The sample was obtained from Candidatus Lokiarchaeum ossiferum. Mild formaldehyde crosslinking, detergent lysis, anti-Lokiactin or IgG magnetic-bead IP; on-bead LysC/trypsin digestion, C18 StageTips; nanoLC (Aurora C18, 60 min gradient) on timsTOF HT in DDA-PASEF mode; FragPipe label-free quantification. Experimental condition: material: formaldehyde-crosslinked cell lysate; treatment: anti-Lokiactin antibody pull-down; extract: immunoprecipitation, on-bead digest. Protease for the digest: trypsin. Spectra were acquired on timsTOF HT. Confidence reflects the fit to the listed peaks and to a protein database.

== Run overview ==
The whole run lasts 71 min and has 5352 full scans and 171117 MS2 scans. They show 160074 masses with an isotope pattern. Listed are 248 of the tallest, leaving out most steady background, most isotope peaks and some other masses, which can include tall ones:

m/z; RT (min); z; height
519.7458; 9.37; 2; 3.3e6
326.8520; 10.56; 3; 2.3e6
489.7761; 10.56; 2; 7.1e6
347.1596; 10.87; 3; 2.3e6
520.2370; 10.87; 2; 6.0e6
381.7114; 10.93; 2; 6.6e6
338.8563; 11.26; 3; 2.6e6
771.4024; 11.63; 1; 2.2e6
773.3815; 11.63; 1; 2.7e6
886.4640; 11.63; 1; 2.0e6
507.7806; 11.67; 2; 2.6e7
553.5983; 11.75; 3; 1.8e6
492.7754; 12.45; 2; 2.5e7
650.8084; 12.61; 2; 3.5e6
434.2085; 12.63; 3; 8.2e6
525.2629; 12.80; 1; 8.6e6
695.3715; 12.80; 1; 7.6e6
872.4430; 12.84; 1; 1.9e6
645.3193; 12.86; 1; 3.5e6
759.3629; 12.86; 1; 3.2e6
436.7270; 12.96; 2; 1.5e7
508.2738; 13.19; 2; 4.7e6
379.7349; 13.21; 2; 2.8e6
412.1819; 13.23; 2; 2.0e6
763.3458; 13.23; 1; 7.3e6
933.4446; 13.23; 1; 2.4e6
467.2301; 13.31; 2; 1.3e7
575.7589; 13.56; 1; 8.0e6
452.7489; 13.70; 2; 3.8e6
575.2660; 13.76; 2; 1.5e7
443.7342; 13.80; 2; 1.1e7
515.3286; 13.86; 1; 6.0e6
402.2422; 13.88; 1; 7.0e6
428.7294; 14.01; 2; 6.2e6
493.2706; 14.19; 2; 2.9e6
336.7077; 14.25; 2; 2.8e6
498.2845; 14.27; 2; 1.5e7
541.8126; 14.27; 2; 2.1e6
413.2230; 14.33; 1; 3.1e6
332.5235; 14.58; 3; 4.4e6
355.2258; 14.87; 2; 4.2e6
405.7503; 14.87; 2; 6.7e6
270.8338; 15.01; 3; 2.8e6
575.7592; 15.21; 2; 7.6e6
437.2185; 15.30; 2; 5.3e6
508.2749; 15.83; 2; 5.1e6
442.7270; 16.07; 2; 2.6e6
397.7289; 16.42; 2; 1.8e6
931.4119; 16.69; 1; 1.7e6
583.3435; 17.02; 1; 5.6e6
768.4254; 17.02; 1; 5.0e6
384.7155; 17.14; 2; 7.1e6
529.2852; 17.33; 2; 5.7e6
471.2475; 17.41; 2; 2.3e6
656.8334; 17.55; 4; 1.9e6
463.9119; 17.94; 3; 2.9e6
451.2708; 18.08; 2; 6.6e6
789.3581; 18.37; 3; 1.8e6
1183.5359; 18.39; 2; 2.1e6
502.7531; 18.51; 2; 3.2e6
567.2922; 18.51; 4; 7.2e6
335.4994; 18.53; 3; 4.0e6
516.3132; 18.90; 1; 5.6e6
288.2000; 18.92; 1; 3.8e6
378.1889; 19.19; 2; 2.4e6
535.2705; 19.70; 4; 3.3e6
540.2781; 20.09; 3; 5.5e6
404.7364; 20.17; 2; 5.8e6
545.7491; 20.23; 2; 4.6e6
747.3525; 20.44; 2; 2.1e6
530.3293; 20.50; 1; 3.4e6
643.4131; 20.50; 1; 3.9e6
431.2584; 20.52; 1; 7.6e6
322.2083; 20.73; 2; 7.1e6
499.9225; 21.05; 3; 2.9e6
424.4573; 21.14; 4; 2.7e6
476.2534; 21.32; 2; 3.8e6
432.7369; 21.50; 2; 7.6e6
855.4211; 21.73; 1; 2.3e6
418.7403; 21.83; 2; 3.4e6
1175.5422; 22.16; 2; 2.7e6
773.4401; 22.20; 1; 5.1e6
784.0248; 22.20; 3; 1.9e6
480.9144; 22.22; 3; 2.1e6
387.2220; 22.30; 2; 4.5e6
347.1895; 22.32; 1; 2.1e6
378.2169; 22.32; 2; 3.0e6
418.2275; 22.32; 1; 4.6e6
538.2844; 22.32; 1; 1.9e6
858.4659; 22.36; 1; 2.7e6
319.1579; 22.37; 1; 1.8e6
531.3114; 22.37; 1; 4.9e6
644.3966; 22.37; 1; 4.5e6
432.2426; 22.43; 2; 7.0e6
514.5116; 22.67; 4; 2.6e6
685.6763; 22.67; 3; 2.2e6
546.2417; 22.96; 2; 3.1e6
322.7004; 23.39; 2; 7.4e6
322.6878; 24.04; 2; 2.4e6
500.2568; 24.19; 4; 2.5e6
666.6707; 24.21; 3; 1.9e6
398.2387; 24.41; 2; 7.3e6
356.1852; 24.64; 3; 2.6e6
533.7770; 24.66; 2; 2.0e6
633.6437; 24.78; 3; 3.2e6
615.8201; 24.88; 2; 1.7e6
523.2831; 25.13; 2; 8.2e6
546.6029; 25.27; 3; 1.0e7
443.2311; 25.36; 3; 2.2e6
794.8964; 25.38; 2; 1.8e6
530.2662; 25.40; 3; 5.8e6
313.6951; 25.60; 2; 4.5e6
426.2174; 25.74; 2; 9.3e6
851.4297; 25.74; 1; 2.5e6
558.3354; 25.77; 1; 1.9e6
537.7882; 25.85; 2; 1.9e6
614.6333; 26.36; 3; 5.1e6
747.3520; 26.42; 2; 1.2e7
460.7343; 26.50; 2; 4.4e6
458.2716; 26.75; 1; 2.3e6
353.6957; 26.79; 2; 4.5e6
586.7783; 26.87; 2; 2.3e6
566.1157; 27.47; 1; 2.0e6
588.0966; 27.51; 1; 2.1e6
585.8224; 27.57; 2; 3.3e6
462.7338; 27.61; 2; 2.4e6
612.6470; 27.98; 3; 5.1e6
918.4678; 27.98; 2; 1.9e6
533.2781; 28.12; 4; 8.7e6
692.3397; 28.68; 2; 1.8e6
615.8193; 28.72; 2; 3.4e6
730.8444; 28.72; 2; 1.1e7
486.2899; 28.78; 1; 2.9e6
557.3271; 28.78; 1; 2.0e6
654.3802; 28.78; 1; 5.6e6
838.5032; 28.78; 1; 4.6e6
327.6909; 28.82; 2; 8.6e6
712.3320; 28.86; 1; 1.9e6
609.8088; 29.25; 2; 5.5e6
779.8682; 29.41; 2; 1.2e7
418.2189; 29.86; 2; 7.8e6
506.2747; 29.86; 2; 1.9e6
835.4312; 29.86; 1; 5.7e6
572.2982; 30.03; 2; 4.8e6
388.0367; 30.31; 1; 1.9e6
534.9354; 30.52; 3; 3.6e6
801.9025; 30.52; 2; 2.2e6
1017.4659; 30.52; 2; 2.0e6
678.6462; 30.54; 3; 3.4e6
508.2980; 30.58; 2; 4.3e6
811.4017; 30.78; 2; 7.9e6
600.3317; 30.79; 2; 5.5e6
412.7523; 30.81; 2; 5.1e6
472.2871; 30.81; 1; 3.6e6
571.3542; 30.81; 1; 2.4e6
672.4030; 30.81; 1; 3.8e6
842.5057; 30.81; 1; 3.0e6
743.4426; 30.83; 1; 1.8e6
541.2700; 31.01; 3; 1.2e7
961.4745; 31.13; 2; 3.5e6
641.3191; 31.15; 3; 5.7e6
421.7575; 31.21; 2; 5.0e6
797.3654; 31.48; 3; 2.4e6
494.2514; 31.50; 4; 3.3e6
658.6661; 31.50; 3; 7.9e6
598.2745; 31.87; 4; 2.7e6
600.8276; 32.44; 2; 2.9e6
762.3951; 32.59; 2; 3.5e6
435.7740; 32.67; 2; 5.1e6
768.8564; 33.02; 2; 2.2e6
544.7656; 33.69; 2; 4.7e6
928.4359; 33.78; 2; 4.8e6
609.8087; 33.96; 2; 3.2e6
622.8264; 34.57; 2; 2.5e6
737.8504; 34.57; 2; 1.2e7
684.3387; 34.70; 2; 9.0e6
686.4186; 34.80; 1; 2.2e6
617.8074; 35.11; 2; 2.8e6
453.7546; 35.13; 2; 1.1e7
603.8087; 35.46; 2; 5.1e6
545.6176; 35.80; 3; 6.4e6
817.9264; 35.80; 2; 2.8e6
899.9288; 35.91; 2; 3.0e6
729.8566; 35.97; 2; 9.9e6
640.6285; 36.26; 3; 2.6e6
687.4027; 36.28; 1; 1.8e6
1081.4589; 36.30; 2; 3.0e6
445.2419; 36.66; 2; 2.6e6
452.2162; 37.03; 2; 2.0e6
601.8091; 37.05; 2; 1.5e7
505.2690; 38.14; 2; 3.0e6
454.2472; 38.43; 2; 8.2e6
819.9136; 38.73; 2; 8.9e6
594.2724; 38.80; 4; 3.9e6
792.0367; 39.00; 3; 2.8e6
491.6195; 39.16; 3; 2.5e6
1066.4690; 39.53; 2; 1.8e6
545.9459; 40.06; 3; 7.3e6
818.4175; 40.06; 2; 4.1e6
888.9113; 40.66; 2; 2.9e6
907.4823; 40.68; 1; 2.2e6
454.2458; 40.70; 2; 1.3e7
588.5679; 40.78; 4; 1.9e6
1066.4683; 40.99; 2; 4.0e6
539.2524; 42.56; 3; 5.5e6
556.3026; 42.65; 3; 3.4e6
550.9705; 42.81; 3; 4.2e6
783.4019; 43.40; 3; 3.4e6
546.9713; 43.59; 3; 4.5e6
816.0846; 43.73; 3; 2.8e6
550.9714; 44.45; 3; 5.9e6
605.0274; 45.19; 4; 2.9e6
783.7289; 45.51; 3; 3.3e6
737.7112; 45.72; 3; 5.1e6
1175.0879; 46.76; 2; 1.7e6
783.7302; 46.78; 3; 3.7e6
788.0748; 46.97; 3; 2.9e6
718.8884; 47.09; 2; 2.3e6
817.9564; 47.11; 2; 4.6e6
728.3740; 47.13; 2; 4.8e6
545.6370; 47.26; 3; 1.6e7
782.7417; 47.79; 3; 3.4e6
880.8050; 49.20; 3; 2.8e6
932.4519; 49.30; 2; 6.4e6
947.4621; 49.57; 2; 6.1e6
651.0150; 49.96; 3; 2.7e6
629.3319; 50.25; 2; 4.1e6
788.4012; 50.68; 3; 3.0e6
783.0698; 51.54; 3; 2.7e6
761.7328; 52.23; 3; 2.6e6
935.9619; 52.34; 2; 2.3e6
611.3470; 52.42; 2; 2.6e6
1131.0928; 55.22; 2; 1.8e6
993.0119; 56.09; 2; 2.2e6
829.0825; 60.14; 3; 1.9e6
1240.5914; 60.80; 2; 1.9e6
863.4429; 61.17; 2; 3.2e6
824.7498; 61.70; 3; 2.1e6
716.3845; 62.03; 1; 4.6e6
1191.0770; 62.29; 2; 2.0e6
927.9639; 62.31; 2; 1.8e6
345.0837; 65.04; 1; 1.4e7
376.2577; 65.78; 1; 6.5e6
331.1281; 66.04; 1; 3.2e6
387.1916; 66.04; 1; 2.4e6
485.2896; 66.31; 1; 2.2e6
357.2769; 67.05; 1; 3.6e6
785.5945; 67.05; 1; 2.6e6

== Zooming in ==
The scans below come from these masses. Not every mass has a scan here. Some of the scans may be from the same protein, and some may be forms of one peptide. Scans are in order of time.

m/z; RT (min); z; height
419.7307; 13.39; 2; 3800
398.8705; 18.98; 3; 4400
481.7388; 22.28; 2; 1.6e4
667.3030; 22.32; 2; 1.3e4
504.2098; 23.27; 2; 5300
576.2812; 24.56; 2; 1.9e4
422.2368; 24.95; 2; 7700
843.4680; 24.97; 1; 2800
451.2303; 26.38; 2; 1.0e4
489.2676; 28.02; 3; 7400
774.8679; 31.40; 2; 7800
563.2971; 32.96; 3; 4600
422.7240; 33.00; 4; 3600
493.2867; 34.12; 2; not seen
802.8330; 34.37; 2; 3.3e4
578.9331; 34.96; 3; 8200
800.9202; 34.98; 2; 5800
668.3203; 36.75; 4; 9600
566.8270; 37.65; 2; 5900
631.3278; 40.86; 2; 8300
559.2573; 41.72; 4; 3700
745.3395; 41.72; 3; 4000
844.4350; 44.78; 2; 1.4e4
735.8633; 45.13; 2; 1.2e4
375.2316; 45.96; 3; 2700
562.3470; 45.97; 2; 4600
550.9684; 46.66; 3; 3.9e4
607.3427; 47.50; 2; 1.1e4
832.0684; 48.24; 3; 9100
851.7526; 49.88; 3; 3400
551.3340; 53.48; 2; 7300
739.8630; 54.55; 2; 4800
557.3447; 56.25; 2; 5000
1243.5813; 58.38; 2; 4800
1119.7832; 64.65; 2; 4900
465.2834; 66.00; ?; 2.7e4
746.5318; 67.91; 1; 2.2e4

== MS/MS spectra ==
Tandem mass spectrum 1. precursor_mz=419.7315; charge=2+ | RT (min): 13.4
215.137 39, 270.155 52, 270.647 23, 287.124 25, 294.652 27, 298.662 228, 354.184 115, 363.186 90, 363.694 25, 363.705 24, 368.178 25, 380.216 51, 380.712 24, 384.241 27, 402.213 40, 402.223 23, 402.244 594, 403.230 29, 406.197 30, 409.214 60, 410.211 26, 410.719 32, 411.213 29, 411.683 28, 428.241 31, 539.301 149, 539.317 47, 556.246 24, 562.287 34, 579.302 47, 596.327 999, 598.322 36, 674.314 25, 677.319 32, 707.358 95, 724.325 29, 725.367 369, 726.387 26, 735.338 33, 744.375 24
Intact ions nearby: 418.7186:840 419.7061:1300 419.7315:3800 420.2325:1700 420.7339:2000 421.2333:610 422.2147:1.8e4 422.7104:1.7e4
Peak identities: [(402.244, "y4"), (539.301, "y5"), (270.155, "y5++"), (596.327, "y6"), (298.662, "y6++"), (725.367, "y7"), (363.186, "y7++"), (579.302, "y6-NH3"), (707.358, "y7-H2O"), (354.184, "y7-H2O++"), (215.137, "a2"), (410.719, "prec-H2O++"), (411.213, "prec-NH3++")]
Candidate: LEGHGGLR
Estimated confidence: 0.99
From: F420-non-reducing hydrogenase vhc subunit A (NEF87_001639, A0ABY6HPB6)

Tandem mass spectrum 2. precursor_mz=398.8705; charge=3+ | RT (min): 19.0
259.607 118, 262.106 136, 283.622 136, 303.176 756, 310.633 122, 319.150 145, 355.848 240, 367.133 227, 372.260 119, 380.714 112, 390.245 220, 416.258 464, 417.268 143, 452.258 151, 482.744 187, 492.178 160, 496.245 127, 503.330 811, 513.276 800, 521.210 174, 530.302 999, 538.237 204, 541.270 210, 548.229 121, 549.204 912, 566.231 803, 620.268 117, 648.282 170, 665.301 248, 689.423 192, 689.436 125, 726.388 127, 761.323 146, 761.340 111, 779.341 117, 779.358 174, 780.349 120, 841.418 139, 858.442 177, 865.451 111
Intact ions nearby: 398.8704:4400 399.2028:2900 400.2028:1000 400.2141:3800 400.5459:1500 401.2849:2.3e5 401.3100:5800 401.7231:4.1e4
Peak identities: [(303.176, "y3"), (416.258, "y4"), (530.302, "y5"), (858.442, "y9"), (566.231, "b6"), (283.622, "b6++"), (665.301, "b7"), (779.341, "b8"), (513.276, "y5-NH3"), (726.388, "y8-NH3"), (841.418, "y9-NH3"), (319.150, "b3-H2O"), (492.178, "b5-NH3"), (548.229, "b6-H2O"), (549.204, "b6-NH3"), (648.282, "b7-NH3"), (761.340, "b8-H2O"), (538.237, "a6"), (367.133, "internal HDGG")]
Candidate: QAHDGGVNLGAR
Estimated confidence: 0.90
From: Methionine aminopeptidase 1, mitochondrial (NEF87_003172, A0ABY6HVJ2)

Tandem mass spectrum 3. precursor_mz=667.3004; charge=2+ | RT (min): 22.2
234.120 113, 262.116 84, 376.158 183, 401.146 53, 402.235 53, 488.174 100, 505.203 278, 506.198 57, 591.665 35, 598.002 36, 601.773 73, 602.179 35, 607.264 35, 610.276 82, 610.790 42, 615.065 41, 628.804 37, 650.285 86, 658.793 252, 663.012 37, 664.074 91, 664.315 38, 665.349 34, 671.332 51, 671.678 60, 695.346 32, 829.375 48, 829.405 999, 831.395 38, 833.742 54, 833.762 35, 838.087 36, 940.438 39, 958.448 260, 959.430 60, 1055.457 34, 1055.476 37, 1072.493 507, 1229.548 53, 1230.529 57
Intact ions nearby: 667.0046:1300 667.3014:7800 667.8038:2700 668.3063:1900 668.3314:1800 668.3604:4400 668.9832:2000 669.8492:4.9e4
Peak identities: [(402.235, "y4"), (829.405, "y8"), (958.448, "y9"), (1072.493, "y10"), (610.276, "y11++"), (262.116, "b2"), (376.158, "b3"), (505.203, "b4"), (940.438, "y9-H2O"), (1055.457, "y10-NH3"), (601.773, "y11-NH3++"), (488.174, "b4-NH3"), (234.120, "a2"), (658.793, "prec-NH3++")]
Candidate: NFNEPNTDGPTK
Estimated confidence: 0.90
From: Tungsten-containing aldehyde ferredoxin oxidoreductase (NEF87_000184, A0ABY6HK49)

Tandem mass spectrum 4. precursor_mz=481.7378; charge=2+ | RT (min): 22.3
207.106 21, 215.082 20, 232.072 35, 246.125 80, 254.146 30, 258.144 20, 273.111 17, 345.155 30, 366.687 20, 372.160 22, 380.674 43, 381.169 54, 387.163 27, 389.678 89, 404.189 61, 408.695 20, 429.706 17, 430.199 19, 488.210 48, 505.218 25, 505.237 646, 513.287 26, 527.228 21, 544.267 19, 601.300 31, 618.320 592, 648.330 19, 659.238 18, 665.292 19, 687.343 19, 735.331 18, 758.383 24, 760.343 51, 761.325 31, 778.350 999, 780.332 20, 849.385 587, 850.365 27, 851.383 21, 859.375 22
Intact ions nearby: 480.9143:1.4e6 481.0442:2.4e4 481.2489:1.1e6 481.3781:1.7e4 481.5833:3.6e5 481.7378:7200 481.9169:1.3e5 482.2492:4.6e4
Peak identities: [(404.189, "y3"), (505.237, "y4"), (618.320, "y5"), (778.350, "y6"), (389.678, "y6++"), (849.385, "y7"), (345.155, "b3"), (387.163, "y3-NH3"), (488.210, "y4-NH3"), (760.343, "y6-H2O"), (761.325, "y6-NH3"), (380.674, "y6-H2O++"), (381.169, "y6-NH3++")]
Candidate: LAC(+57.02)ITNDR
Estimated confidence: 0.99
From: Tungsten-containing aldehyde ferredoxin oxidoreductase (NEF87_000184, A0ABY6HK49)

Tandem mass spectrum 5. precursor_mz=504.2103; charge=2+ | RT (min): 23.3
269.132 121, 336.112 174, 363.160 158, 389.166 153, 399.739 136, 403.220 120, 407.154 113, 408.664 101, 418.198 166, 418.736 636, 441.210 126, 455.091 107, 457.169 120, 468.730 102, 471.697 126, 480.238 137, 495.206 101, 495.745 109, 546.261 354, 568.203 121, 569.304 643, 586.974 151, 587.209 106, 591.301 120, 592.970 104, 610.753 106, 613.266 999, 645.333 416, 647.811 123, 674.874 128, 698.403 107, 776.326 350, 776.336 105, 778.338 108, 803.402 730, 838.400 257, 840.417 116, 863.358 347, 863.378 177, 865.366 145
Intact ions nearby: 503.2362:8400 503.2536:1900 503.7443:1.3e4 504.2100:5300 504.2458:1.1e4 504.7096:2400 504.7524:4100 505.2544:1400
Peak identities: [(613.266, "y5"), (776.326, "y6"), (863.358, "y7"), (495.206, "prec-H2O++")]
Candidate: SGSYGYDMK
Estimated confidence: 0.75
From: Tungsten-containing aldehyde ferredoxin oxidoreductase (NEF87_000184, A0ABY6HK49), if the peptide is right

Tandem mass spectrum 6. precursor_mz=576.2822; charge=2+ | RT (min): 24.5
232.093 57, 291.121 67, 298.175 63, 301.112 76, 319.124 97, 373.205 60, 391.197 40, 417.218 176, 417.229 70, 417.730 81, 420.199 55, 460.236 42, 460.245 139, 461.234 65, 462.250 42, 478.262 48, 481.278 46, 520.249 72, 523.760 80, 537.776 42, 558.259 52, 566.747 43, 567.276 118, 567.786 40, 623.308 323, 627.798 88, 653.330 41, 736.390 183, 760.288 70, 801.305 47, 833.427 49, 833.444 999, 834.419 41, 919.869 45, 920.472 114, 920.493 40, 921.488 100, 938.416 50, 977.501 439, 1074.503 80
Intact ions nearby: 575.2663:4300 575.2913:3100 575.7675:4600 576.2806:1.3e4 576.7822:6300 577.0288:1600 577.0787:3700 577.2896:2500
Peak identities: [(478.262, "y3"), (833.444, "y7"), (417.229, "y7++"), (920.472, "y8"), (977.501, "y9"), (232.093, "b3"), (319.124, "b4"), (460.245, "y3-H2O"), (461.234, "y3-NH3"), (523.760, "y10-H2O++"), (301.112, "b4-H2O"), (567.276, "prec-H2O++")]
Candidate: SSGSVGAQM(+15.99)RR
Estimated confidence: 0.30
From: Tungsten-containing aldehyde ferredoxin oxidoreductase (NEF87_000184, A0ABY6HK49), if the peptide is right

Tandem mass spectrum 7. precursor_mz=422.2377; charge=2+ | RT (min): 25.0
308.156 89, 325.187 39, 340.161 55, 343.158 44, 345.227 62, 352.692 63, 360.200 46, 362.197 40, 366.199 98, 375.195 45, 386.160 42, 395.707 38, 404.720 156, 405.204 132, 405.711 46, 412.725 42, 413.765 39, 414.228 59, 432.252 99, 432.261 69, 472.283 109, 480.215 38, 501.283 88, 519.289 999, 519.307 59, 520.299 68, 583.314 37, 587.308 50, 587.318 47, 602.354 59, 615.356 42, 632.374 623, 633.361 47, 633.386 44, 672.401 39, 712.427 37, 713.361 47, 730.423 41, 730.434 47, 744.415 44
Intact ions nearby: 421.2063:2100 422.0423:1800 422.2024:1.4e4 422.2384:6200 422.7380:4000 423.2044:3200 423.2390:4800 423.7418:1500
Peak identities: [(345.227, "y3"), (432.261, "y4"), (519.289, "y5"), (632.374, "y6"), (325.187, "b3"), (501.283, "y5-H2O")]
Candidate: NPLSSAVR
Estimated confidence: 0.95
From: F420-non-reducing hydrogenase vhc subunit A (NEF87_001639, A0ABY6HPB6)

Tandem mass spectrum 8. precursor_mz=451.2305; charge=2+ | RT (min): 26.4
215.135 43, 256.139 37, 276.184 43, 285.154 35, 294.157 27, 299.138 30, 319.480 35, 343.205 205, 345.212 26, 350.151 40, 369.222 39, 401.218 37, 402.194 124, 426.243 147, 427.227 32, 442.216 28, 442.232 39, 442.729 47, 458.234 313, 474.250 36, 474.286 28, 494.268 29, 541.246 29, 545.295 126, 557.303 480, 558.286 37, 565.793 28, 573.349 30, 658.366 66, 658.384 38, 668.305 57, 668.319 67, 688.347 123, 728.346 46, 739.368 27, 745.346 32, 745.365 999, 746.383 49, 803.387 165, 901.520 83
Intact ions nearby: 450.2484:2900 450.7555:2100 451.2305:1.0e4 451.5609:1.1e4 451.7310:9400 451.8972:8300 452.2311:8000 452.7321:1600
Peak identities: [(343.205, "y3"), (458.234, "y4"), (557.303, "y5"), (688.347, "y6"), (745.365, "y7"), (728.346, "y7-NH3"), (541.246, "b6-H2O")]
Candidate: GVGMVDAPR
Estimated confidence: 0.99
From: F420-non-reducing hydrogenase vhc subunit A (NEF87_001639, A0ABY6HPB6)

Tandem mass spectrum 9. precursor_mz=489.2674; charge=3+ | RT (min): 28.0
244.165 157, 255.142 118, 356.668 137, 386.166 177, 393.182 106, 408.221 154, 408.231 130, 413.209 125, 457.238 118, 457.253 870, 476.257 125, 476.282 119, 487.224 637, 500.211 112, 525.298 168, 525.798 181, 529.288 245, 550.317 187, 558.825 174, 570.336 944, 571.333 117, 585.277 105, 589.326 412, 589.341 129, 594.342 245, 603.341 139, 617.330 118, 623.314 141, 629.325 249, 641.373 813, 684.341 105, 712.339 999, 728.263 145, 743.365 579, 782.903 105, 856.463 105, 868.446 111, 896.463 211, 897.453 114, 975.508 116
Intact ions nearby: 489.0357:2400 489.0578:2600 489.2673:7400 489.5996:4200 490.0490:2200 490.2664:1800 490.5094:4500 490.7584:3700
Peak identities: [(457.253, "y5"), (570.336, "y6"), (641.373, "y7"), (487.224, "b4"), (712.339, "b6"), (356.668, "b6++"), (413.209, "b7++"), (896.463, "b8"), (255.142, "y2-NH3"), (684.341, "a6")]
Candidate: TRNDPQIAIGAGPR
Estimated confidence: 0.90
From: MoxR family ATPase (NEF87_004460, A0ABY6HXC1)

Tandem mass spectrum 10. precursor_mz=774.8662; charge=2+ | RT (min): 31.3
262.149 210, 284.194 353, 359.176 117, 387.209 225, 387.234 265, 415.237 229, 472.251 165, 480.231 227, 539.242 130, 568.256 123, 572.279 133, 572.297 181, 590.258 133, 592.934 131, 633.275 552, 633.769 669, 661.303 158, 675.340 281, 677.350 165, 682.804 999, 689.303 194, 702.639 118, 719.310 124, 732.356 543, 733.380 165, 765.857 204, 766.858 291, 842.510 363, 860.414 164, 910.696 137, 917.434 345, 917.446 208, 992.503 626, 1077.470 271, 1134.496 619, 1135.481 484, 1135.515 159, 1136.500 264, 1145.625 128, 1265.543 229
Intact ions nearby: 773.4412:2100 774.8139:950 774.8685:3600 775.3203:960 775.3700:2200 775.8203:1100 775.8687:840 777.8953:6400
Peak identities: [(262.149, "y2"), (675.340, "y6"), (732.356, "y7"), (860.414, "y8"), (917.446, "y9"), (1077.470, "y10"), (539.242, "y10++"), (1134.496, "y11"), (1265.543, "y12"), (633.275, "y12++"), (682.804, "y13++"), (284.194, "b3"), (415.237, "b4"), (472.251, "b5"), (689.303, "b7"), (765.857, "prec-H2O++"), (359.176, "internal AVMG")]
Candidate: IAVMGC(+57.02)GQGGENLSR
Estimated confidence: 0.99
From: Tungsten-containing aldehyde ferredoxin oxidoreductase (NEF87_000184, A0ABY6HK49)

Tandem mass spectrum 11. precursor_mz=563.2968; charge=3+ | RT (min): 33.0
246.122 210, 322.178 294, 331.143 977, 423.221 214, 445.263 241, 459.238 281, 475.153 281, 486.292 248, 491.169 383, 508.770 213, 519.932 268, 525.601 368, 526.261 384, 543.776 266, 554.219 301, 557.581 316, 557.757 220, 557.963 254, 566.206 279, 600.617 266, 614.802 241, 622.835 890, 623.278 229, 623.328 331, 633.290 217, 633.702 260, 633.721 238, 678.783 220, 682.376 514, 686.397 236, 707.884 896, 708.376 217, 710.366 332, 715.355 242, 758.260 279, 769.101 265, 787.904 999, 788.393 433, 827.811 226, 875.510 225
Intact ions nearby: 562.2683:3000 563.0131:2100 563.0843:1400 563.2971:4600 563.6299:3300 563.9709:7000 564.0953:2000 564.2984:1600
Peak identities: [(622.835, "y11++"), (707.884, "y13++"), (787.904, "y14++"), (525.601, "y14+++"), (331.143, "b3"), (486.292, "y5-NH3"), (246.122, "a2")]
Candidate: IC(+57.02)GIC(+57.02)PIPHHLAATK
Estimated confidence: 0.90
From: F420-non-reducing hydrogenase vhc subunit A (NEF87_001639, A0ABY6HPB6)

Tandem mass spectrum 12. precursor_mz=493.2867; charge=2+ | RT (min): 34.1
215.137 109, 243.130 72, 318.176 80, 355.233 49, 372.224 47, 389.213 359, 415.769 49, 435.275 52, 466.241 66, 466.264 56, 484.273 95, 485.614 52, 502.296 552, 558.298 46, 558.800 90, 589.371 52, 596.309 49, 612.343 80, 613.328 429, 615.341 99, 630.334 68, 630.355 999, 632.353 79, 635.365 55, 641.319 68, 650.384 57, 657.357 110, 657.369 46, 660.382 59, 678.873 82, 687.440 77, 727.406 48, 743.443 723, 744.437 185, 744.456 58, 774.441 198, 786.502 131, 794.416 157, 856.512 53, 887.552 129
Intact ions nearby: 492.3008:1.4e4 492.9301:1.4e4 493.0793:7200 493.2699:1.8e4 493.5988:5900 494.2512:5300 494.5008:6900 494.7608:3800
Peak identities: [(318.176, "y3"), (389.213, "y4"), (502.296, "y5"), (630.355, "y6"), (743.443, "y7"), (372.224, "y7++"), (856.512, "y8"), (243.130, "b2"), (484.273, "b4"), (613.328, "y6-NH3"), (466.264, "b4-H2O"), (650.384, "b6-H2O"), (215.137, "a2"), (355.233, "internal LIQ")]
Candidate: ELIQLANGK
Estimated confidence: 0.99
From: Tungsten-containing aldehyde ferredoxin oxidoreductase (NEF87_000184, A0ABY6HK49)

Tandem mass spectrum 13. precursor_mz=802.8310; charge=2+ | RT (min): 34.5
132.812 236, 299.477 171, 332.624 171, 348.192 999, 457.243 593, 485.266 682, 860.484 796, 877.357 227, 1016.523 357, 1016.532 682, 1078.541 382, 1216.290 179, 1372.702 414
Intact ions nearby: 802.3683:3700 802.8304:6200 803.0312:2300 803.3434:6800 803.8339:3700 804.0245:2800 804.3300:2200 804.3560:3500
Peak identities: -
Candidate: unassigned

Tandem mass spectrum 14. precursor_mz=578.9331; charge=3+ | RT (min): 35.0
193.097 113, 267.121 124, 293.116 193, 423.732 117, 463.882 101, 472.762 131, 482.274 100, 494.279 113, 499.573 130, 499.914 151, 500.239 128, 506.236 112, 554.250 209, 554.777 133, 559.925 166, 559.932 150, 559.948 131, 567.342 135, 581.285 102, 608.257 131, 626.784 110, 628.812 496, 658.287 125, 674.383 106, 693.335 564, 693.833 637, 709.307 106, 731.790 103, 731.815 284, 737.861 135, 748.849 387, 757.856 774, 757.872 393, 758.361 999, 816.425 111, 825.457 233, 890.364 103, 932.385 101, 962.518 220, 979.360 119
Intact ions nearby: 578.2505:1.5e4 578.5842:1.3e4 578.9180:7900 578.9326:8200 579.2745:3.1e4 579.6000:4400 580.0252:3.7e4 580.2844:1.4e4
Peak identities: [(825.457, "y8"), (962.518, "y9"), (628.812, "y11++"), (693.335, "y12++"), (757.856, "y13++"), (559.925, "y14+++"), (748.849, "y13-H2O++"), (979.360, "b8-H2O"), (193.097, "a2"), (693.833, "y12++ iso1"), (758.361, "y13++ iso1")]
Candidate: GYEEYMHSLGHQVGK
Estimated confidence: 0.90
From: Methionine aminopeptidase 1, mitochondrial (NEF87_003172, A0ABY6HVJ2)

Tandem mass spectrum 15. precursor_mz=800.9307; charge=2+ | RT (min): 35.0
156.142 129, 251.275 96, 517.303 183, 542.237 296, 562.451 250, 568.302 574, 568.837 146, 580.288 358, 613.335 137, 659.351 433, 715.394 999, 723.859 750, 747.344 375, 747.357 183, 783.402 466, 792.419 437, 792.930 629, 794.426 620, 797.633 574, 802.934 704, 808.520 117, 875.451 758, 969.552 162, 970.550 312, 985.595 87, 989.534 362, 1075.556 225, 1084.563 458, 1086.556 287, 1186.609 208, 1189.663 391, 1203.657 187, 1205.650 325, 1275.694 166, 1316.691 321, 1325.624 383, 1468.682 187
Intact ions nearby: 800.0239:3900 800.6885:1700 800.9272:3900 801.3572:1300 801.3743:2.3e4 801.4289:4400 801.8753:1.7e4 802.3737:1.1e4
Peak identities: [(517.303, "y5"), (747.357, "y7"), (875.451, "y8"), (1075.556, "y10"), (1316.691, "y12"), (715.394, "y13++"), (613.335, "b6"), (969.552, "b9"), (1084.563, "b10"), (1186.609, "y11-NH3"), (792.419, "prec-NH3++")]
Candidate: NGLIQSLKDDPSVSK
Estimated confidence: 0.75

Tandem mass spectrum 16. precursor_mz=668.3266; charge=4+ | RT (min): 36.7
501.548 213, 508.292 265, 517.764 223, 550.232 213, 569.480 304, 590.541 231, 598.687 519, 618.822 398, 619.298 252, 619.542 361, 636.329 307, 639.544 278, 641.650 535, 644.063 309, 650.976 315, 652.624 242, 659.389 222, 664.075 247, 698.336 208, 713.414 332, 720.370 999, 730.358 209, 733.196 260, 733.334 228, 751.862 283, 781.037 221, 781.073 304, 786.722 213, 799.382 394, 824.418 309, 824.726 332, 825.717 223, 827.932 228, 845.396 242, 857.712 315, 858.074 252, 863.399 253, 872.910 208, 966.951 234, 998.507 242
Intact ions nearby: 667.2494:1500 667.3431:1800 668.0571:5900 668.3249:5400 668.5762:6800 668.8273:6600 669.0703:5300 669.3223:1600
Peak identities: [(508.292, "y4"), (720.370, "y6"), (618.822, "y11++"), (824.418, "y14++"), (824.726, "y21+++"), (799.382, "b7"), (650.976, "b17+++"), (966.951, "b17-H2O++"), (664.075, "prec-NH3++++")]
Candidate: VVDHNYASHTYFKPAGYPDGIYR
Estimated confidence: 0.90
From: F420-non-reducing hydrogenase vhc subunit A (NEF87_001639, A0ABY6HPB6)

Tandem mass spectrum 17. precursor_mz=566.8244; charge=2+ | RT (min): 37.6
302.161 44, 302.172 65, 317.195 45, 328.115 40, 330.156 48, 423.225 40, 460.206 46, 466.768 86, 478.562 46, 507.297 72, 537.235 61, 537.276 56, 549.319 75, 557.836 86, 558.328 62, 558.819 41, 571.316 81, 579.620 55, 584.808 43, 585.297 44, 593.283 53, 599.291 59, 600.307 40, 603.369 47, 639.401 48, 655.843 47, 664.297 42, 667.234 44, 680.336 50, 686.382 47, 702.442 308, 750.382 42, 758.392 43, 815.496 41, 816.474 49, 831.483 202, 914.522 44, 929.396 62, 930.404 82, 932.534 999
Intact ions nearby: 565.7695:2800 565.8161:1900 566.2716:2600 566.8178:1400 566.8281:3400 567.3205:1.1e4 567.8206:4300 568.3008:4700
Peak identities: [(603.369, "y5"), (702.442, "y6"), (831.483, "y7"), (932.534, "y8"), (466.768, "y8++"), (302.172, "b3"), (914.522, "y8-H2O"), (507.297, "y9-H2O++")]
Candidate: TVTEVELITK
Estimated confidence: 0.90
From: Methionine aminopeptidase 1, mitochondrial (NEF87_003172, A0ABY6HVJ2)

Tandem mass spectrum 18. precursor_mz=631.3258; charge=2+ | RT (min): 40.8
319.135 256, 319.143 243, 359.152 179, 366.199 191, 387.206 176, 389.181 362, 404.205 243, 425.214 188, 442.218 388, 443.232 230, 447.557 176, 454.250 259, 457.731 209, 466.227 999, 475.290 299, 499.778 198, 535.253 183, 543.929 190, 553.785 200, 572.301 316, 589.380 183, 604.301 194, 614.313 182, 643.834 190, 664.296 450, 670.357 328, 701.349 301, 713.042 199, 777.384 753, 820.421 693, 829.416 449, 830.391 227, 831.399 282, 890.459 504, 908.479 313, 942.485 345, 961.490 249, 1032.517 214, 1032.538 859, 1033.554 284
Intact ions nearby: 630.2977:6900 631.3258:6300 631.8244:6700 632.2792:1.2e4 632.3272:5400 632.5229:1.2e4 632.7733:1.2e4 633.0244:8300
Peak identities: [(535.253, "y5"), (664.296, "y6"), (777.384, "y7"), (890.459, "y8"), (961.490, "y9"), (1032.538, "y10")]
Candidate: TQAALLEAMGEK
Estimated confidence: 0.99
From: MoxR family ATPase (NEF87_004460, A0ABY6HXC1)

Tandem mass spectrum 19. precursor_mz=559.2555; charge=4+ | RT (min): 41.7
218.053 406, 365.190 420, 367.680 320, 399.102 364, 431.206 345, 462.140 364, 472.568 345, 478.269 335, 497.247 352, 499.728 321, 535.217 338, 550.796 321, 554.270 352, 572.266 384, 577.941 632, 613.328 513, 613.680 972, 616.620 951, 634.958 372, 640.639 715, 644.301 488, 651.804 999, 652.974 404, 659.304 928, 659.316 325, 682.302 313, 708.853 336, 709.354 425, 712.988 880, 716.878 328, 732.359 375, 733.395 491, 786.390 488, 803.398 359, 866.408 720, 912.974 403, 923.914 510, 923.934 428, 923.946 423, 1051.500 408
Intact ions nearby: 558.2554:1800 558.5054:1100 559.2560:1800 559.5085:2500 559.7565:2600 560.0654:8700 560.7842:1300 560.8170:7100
Peak identities: [(732.359, "y5"), (803.398, "y6"), (1051.500, "y8"), (651.804, "y10++"), (472.568, "y11+++"), (786.390, "y13++"), (866.408, "y14++"), (577.941, "y14+++"), (923.934, "y15++"), (365.190, "internal IHN")]
Candidate: VC(+57.02)GADC(+57.02)GVIHNTFAYHWAR
Estimated confidence: 0.90
From: F420-non-reducing hydrogenase vhc subunit A (NEF87_001639, A0ABY6HPB6)

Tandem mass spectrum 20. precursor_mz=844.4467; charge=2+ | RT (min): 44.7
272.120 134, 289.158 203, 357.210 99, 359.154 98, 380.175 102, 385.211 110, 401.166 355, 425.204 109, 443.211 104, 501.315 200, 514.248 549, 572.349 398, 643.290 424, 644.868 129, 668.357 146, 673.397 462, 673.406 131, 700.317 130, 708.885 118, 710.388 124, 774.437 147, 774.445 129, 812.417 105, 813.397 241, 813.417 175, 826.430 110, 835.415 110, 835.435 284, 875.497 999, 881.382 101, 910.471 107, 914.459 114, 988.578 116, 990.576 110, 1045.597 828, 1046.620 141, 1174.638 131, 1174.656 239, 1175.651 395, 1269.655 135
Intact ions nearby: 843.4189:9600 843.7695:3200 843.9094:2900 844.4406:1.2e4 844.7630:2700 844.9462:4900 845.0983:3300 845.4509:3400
Peak identities: [(289.158, "y2"), (501.315, "y4"), (572.349, "y5"), (673.397, "y6"), (774.445, "y7"), (875.497, "y8"), (988.578, "y9"), (1045.597, "y10"), (1174.638, "y11"), (708.885, "y13++"), (272.120, "b3"), (401.166, "b4"), (514.248, "b5"), (643.290, "b6"), (700.317, "b7"), (813.397, "b8"), (835.435, "prec-H2O++"), (443.211, "internal EAEL")]
Candidate: AEAELEGLTTTAVINR
Estimated confidence: 0.99
From: MoxR family ATPase (NEF87_004460, A0ABY6HXC1)

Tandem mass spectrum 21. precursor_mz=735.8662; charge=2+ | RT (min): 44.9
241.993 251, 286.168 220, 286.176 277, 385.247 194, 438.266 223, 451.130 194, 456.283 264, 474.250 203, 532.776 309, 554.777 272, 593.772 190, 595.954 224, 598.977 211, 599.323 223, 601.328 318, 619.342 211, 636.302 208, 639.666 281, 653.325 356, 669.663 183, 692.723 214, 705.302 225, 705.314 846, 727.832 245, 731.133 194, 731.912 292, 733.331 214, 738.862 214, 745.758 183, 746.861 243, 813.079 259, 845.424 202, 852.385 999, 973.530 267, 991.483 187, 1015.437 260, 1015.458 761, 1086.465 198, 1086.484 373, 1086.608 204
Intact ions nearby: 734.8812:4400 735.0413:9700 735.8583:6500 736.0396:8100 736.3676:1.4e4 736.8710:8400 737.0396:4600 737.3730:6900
Peak identities: [(705.314, "y6"), (852.385, "y7"), (1015.458, "y8"), (1086.484, "y9"), (286.176, "b3"), (385.247, "b4"), (456.283, "b5"), (619.342, "b6"), (438.266, "b5-H2O"), (601.328, "b6-H2O")]
Candidate: TAIVAYFDENATR
Estimated confidence: 0.90
From: Methionine aminopeptidase 1, mitochondrial (NEF87_003172, A0ABY6HVJ2)

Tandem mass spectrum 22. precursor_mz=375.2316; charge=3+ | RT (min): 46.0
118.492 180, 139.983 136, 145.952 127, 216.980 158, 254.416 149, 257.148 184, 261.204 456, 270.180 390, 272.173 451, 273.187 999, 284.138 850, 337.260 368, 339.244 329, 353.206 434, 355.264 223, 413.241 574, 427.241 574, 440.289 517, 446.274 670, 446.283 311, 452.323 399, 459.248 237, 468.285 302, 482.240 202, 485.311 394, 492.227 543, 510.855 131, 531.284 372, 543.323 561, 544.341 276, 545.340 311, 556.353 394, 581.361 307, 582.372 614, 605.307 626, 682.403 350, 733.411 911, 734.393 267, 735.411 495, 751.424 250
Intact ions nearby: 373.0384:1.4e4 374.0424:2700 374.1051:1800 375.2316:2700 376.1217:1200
Peak identities: [(446.274, "y3"), (543.323, "y4"), (272.173, "y4++"), (355.264, "b3"), (452.323, "b4"), (581.361, "b5"), (751.424, "y6-H2O"), (337.260, "b3-H2O")]
Candidate: LKLPEPWIK
Estimated confidence: 0.85
From: F420-non-reducing hydrogenase vhc subunit A (NEF87_001639, A0ABY6HPB6)

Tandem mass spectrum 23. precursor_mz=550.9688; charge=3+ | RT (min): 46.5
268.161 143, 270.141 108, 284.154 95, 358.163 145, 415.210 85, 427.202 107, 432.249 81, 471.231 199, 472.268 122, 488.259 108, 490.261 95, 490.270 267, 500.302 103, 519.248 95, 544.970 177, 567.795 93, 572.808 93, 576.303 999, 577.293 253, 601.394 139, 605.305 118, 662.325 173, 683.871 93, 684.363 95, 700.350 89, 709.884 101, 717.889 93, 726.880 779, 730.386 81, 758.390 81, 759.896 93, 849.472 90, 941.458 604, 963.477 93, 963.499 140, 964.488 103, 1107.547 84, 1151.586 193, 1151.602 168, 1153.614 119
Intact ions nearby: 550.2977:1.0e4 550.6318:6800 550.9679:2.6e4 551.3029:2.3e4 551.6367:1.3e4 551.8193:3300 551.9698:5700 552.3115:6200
Peak identities: [(941.458, "y7"), (471.231, "y7++"), (1151.602, "y9"), (576.303, "y9++"), (726.880, "y12++"), (500.302, "b5"), (700.350, "y5-NH3"), (567.795, "y9-NH3++"), (717.889, "y12-H2O++"), (268.161, "b3-H2O"), (730.386, "b13-NH3++"), (544.970, "prec-H2O+++")]
Candidate: VVSTLPISHQDWLR
Estimated confidence: 0.40

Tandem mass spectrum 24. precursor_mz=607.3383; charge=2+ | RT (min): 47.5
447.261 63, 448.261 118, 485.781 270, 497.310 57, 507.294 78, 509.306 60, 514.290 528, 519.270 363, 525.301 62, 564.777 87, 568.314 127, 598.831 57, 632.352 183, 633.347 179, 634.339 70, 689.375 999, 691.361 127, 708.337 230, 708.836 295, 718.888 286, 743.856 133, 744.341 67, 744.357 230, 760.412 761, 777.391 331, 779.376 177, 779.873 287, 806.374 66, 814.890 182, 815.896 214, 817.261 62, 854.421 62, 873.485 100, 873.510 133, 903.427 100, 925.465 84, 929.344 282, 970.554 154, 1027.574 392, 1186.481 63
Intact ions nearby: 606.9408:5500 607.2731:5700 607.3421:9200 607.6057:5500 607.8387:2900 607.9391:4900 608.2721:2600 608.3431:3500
Peak identities: [(519.270, "y5"), (632.352, "y6"), (689.375, "y7"), (760.412, "y8"), (873.485, "y9"), (970.554, "y10"), (485.781, "y10++"), (1027.574, "y11"), (514.290, "y11++"), (525.301, "b6"), (507.294, "b6-H2O"), (497.310, "a6"), (598.831, "prec-NH3++")]
Candidate: SVGPIAGIVGGMR
Estimated confidence: 0.99
From: F420-non-reducing hydrogenase vhc subunit A (NEF87_001639, A0ABY6HPB6)

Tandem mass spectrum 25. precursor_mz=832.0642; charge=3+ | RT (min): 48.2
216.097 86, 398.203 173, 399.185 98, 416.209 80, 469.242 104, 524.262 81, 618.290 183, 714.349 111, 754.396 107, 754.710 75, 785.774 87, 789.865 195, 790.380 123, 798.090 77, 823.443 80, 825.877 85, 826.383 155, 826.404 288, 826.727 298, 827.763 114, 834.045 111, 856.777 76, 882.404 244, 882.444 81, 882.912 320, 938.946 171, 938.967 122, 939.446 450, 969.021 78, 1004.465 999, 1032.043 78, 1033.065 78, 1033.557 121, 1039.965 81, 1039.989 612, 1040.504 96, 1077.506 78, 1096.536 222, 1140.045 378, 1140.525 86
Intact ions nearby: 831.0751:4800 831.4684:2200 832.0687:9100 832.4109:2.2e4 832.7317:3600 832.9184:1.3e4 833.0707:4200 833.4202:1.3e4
Peak identities: [(789.865, "y14++"), (882.404, "y16++"), (938.946, "y17++"), (1004.465, "y18++"), (1039.989, "y19++"), (1096.536, "y20++"), (1140.045, "y21++"), (216.097, "b2"), (416.209, "b4"), (618.290, "b6"), (398.203, "b4-H2O"), (399.185, "b4-NH3"), (469.242, "b5-H2O"), (714.349, "b7-NH3"), (826.383, "prec-NH3+++"), (882.912, "y16++ iso1")]
Candidate: TNSLAMLNAC(+57.02)DEMSTPLAEAARK
Estimated confidence: 0.90
From: F420-non-reducing hydrogenase vhc subunit A (NEF87_001639, A0ABY6HPB6)

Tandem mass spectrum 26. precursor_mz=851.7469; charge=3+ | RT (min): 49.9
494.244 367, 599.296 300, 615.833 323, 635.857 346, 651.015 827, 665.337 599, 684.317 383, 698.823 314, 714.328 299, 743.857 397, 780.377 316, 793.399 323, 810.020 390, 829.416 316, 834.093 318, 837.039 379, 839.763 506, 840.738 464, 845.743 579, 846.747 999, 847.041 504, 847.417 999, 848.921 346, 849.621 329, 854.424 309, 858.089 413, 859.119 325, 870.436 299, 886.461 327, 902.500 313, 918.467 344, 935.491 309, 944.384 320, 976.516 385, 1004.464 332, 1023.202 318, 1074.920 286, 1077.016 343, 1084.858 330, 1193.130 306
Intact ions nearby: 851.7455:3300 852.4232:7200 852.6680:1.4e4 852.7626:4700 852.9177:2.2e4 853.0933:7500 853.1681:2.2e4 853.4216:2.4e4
Peak identities: -
Candidate: none found

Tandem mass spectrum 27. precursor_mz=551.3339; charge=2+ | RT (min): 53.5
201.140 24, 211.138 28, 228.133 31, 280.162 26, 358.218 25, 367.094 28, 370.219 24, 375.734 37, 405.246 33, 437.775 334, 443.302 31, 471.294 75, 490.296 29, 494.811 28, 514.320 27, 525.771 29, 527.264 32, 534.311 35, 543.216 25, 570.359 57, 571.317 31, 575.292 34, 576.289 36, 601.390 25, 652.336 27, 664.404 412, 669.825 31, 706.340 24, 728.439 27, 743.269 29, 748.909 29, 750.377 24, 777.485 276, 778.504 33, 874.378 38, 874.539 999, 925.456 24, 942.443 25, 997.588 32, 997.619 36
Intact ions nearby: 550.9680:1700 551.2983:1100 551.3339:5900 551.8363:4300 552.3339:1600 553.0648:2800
Peak identities: [(664.404, "y6"), (777.485, "y7"), (874.539, "y8"), (437.775, "y8++"), (228.133, "b2"), (471.294, "internal PILF")]
Candidate: NLPILFVGTK
Estimated confidence: 0.85
From: GTP-binding protein (NEF87_003621, A0ABY6HUZ5)

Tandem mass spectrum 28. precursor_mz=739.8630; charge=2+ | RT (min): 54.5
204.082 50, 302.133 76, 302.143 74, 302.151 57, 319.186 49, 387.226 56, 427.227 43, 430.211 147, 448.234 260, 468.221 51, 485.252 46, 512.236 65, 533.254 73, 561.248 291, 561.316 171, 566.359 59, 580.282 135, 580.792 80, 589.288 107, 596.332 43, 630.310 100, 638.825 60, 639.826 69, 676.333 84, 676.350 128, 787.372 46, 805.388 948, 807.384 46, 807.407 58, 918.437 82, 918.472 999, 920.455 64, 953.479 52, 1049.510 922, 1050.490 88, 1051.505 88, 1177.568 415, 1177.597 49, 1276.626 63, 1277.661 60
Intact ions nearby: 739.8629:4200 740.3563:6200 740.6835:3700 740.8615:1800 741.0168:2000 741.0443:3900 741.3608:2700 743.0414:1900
Peak identities: [(448.234, "y3"), (561.316, "y4"), (676.350, "y5"), (805.388, "y6"), (918.472, "y7"), (1049.510, "y8"), (1177.568, "y9"), (589.288, "y9++"), (1276.626, "y10"), (638.825, "y10++"), (302.151, "b3"), (430.211, "b4"), (561.248, "b5"), (787.372, "y6-H2O"), (580.282, "y9-H2O++"), (630.310, "y10-NH3++"), (533.254, "a5")]
Candidate: AMVQMIEDIC(+57.02)LR
Estimated confidence: 0.99
From: Tungsten-containing aldehyde ferredoxin oxidoreductase (NEF87_000184, A0ABY6HK49)

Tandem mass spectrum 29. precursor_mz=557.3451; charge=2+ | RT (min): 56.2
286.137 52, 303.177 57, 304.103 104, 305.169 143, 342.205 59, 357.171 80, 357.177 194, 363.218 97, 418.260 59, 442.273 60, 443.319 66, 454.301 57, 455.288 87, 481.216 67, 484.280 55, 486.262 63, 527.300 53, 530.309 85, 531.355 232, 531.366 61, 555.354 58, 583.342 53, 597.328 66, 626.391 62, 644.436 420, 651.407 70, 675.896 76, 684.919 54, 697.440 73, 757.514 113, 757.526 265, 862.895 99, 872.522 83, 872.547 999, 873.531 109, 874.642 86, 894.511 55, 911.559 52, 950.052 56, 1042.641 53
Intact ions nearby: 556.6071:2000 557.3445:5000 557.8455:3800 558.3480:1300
Peak identities: [(418.260, "y4"), (531.355, "y5"), (644.436, "y6"), (757.514, "y7"), (872.547, "y8"), (1042.641, "y10"), (357.177, "b4"), (583.342, "b6"), (286.137, "internal GID"), (455.288, "internal IDLL")]
Candidate: AGIDLLIITGK
Estimated confidence: 0.99
From: Tungsten-containing aldehyde ferredoxin oxidoreductase (NEF87_000184, A0ABY6HK49)

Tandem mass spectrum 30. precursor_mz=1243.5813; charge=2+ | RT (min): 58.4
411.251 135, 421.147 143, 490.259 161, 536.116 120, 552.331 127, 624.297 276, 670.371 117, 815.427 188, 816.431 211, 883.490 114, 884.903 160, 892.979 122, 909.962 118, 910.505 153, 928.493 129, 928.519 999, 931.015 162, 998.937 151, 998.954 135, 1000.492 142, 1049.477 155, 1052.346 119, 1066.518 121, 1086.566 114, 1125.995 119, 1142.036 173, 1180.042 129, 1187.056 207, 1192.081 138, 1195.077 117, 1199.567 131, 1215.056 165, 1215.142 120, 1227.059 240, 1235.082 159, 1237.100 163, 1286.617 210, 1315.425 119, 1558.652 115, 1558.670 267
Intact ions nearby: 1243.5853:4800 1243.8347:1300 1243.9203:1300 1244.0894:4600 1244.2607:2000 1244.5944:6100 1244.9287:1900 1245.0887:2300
Peak identities: [(624.297, "y5"), (1558.652, "y14"), (998.954, "y18++"), (1049.477, "y19++"), (1187.056, "y21++"), (490.259, "b4"), (815.427, "b7"), (928.519, "b8"), (910.505, "b8-H2O"), (1235.082, "prec-NH3++")]
Candidate: IQFTPDLLPSDC(+57.02)TGSMVFDQSK
Estimated confidence: 0.90
From: MoxR family ATPase (NEF87_004460, A0ABY6HXC1)

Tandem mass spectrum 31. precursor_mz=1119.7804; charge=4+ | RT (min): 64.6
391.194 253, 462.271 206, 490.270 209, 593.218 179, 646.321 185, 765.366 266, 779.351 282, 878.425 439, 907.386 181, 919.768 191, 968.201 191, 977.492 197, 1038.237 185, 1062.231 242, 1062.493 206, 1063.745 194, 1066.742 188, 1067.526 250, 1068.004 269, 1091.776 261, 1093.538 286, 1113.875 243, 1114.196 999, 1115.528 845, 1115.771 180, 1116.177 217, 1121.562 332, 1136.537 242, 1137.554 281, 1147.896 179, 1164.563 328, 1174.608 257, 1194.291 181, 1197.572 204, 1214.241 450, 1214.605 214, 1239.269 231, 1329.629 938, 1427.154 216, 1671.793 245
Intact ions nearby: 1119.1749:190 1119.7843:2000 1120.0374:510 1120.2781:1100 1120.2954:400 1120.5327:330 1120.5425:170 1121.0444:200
Peak identities: -
Candidate: unidentified

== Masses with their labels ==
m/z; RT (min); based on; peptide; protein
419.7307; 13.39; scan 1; LEGHGGLR; F420-non-reducing hydrogenase vhc subunit A (A0ABY6HPB6)
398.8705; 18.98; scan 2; QAHDGGVNLGAR; Methionine aminopeptidase 1, mitochondrial (A0ABY6HVJ2)
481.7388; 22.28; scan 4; LAC(+57.02)ITNDR; Tungsten-containing aldehyde ferredoxin oxidoreductase (A0ABY6HK49)
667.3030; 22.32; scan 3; NFNEPNTDGPTK; Tungsten-containing aldehyde ferredoxin oxidoreductase (A0ABY6HK49)
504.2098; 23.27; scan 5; SGSYGYDMK (uncertain); Tungsten-containing aldehyde ferredoxin oxidoreductase (A0ABY6HK49), if the peptide is right
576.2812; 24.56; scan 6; SSGSVGAQM(+15.99)RR (only a guess); Tungsten-containing aldehyde ferredoxin oxidoreductase (A0ABY6HK49), if the peptide is right
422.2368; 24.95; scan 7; NPLSSAVR; F420-non-reducing hydrogenase vhc subunit A (A0ABY6HPB6)
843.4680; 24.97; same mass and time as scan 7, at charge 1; NPLSSAVR; F420-non-reducing hydrogenase vhc subunit A (A0ABY6HPB6)
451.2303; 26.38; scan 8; GVGMVDAPR; F420-non-reducing hydrogenase vhc subunit A (A0ABY6HPB6)
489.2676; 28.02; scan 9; TRNDPQIAIGAGPR; MoxR family ATPase (A0ABY6HXC1)
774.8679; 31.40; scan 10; IAVMGC(+57.02)GQGGENLSR; Tungsten-containing aldehyde ferredoxin oxidoreductase (A0ABY6HK49)
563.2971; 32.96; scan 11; IC(+57.02)GIC(+57.02)PIPHHLAATK; F420-non-reducing hydrogenase vhc subunit A (A0ABY6HPB6)
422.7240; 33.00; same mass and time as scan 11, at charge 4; IC(+57.02)GIC(+57.02)PIPHHLAATK; F420-non-reducing hydrogenase vhc subunit A (A0ABY6HPB6)
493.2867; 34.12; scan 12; ELIQLANGK; Tungsten-containing aldehyde ferredoxin oxidoreductase (A0ABY6HK49)
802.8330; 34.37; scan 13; unlabelled; -
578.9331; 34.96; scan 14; GYEEYMHSLGHQVGK; Methionine aminopeptidase 1, mitochondrial (A0ABY6HVJ2)
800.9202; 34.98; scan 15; NGLIQSLKDDPSVSK (uncertain); -
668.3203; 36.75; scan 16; VVDHNYASHTYFKPAGYPDGIYR; F420-non-reducing hydrogenase vhc subunit A (A0ABY6HPB6)
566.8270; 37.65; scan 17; TVTEVELITK; Methionine aminopeptidase 1, mitochondrial (A0ABY6HVJ2)
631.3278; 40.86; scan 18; TQAALLEAMGEK; MoxR family ATPase (A0ABY6HXC1)
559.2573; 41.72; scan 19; VC(+57.02)GADC(+57.02)GVIHNTFAYHWAR; F420-non-reducing hydrogenase vhc subunit A (A0ABY6HPB6)
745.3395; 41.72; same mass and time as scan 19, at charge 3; VC(+57.02)GADC(+57.02)GVIHNTFAYHWAR; F420-non-reducing hydrogenase vhc subunit A (A0ABY6HPB6)
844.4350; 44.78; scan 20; AEAELEGLTTTAVINR; MoxR family ATPase (A0ABY6HXC1)
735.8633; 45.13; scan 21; TAIVAYFDENATR; Methionine aminopeptidase 1, mitochondrial (A0ABY6HVJ2)
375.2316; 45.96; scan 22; LKLPEPWIK; F420-non-reducing hydrogenase vhc subunit A (A0ABY6HPB6)
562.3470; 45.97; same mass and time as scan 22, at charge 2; LKLPEPWIK; F420-non-reducing hydrogenase vhc subunit A (A0ABY6HPB6)
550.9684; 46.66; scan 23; VVSTLPISHQDWLR (only a guess); -
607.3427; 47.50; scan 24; SVGPIAGIVGGMR; F420-non-reducing hydrogenase vhc subunit A (A0ABY6HPB6)
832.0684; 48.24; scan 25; TNSLAMLNAC(+57.02)DEMSTPLAEAARK; F420-non-reducing hydrogenase vhc subunit A (A0ABY6HPB6)
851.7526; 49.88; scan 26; unlabelled; -
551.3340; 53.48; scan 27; NLPILFVGTK; GTP-binding protein (A0ABY6HUZ5)
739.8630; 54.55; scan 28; AMVQMIEDIC(+57.02)LR; Tungsten-containing aldehyde ferredoxin oxidoreductase (A0ABY6HK49)
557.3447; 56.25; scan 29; AGIDLLIITGK; Tungsten-containing aldehyde ferredoxin oxidoreductase (A0ABY6HK49)
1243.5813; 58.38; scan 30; IQFTPDLLPSDC(+57.02)TGSMVFDQSK; MoxR family ATPase (A0ABY6HXC1)
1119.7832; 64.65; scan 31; unlabelled; -
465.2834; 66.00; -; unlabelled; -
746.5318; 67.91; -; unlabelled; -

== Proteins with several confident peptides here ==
- Scans 1, 7, 8, 11, 16, 19, 22, 24 and 25: 9 peptides of F420-non-reducing hydrogenase vhc subunit A (NEF87_001639, A0ABY6HPB6). These scans cover residues 15-22, 64-78, 165-185, 272-317, 323-341, 378-386 and 437-445 of its 445 residues.
- Scans 2, 14, 17 and 21: 4 peptides of Methionine aminopeptidase 1, mitochondrial (NEF87_003172, A0ABY6HVJ2). These scans cover residues 75-87, 166-175 and 320-346 of its 405 residues.
- Scans 3, 4, 10, 12, 28 and 29: 6 peptides of Tungsten-containing aldehyde ferredoxin oxidoreductase (NEF87_000184, A0ABY6HK49). These scans cover residues 106-116, 160-182, 225-233, 390-401 and 572-583 of its 628 residues. Scans 5 and 6 may belong here too.
- Scans 9, 18, 20 and 30: 4 peptides of MoxR family ATPase (NEF87_004460, A0ABY6HXC1). These scans cover residues 76-97, 124-135, 240-253 and 295-310 of its 319 residues.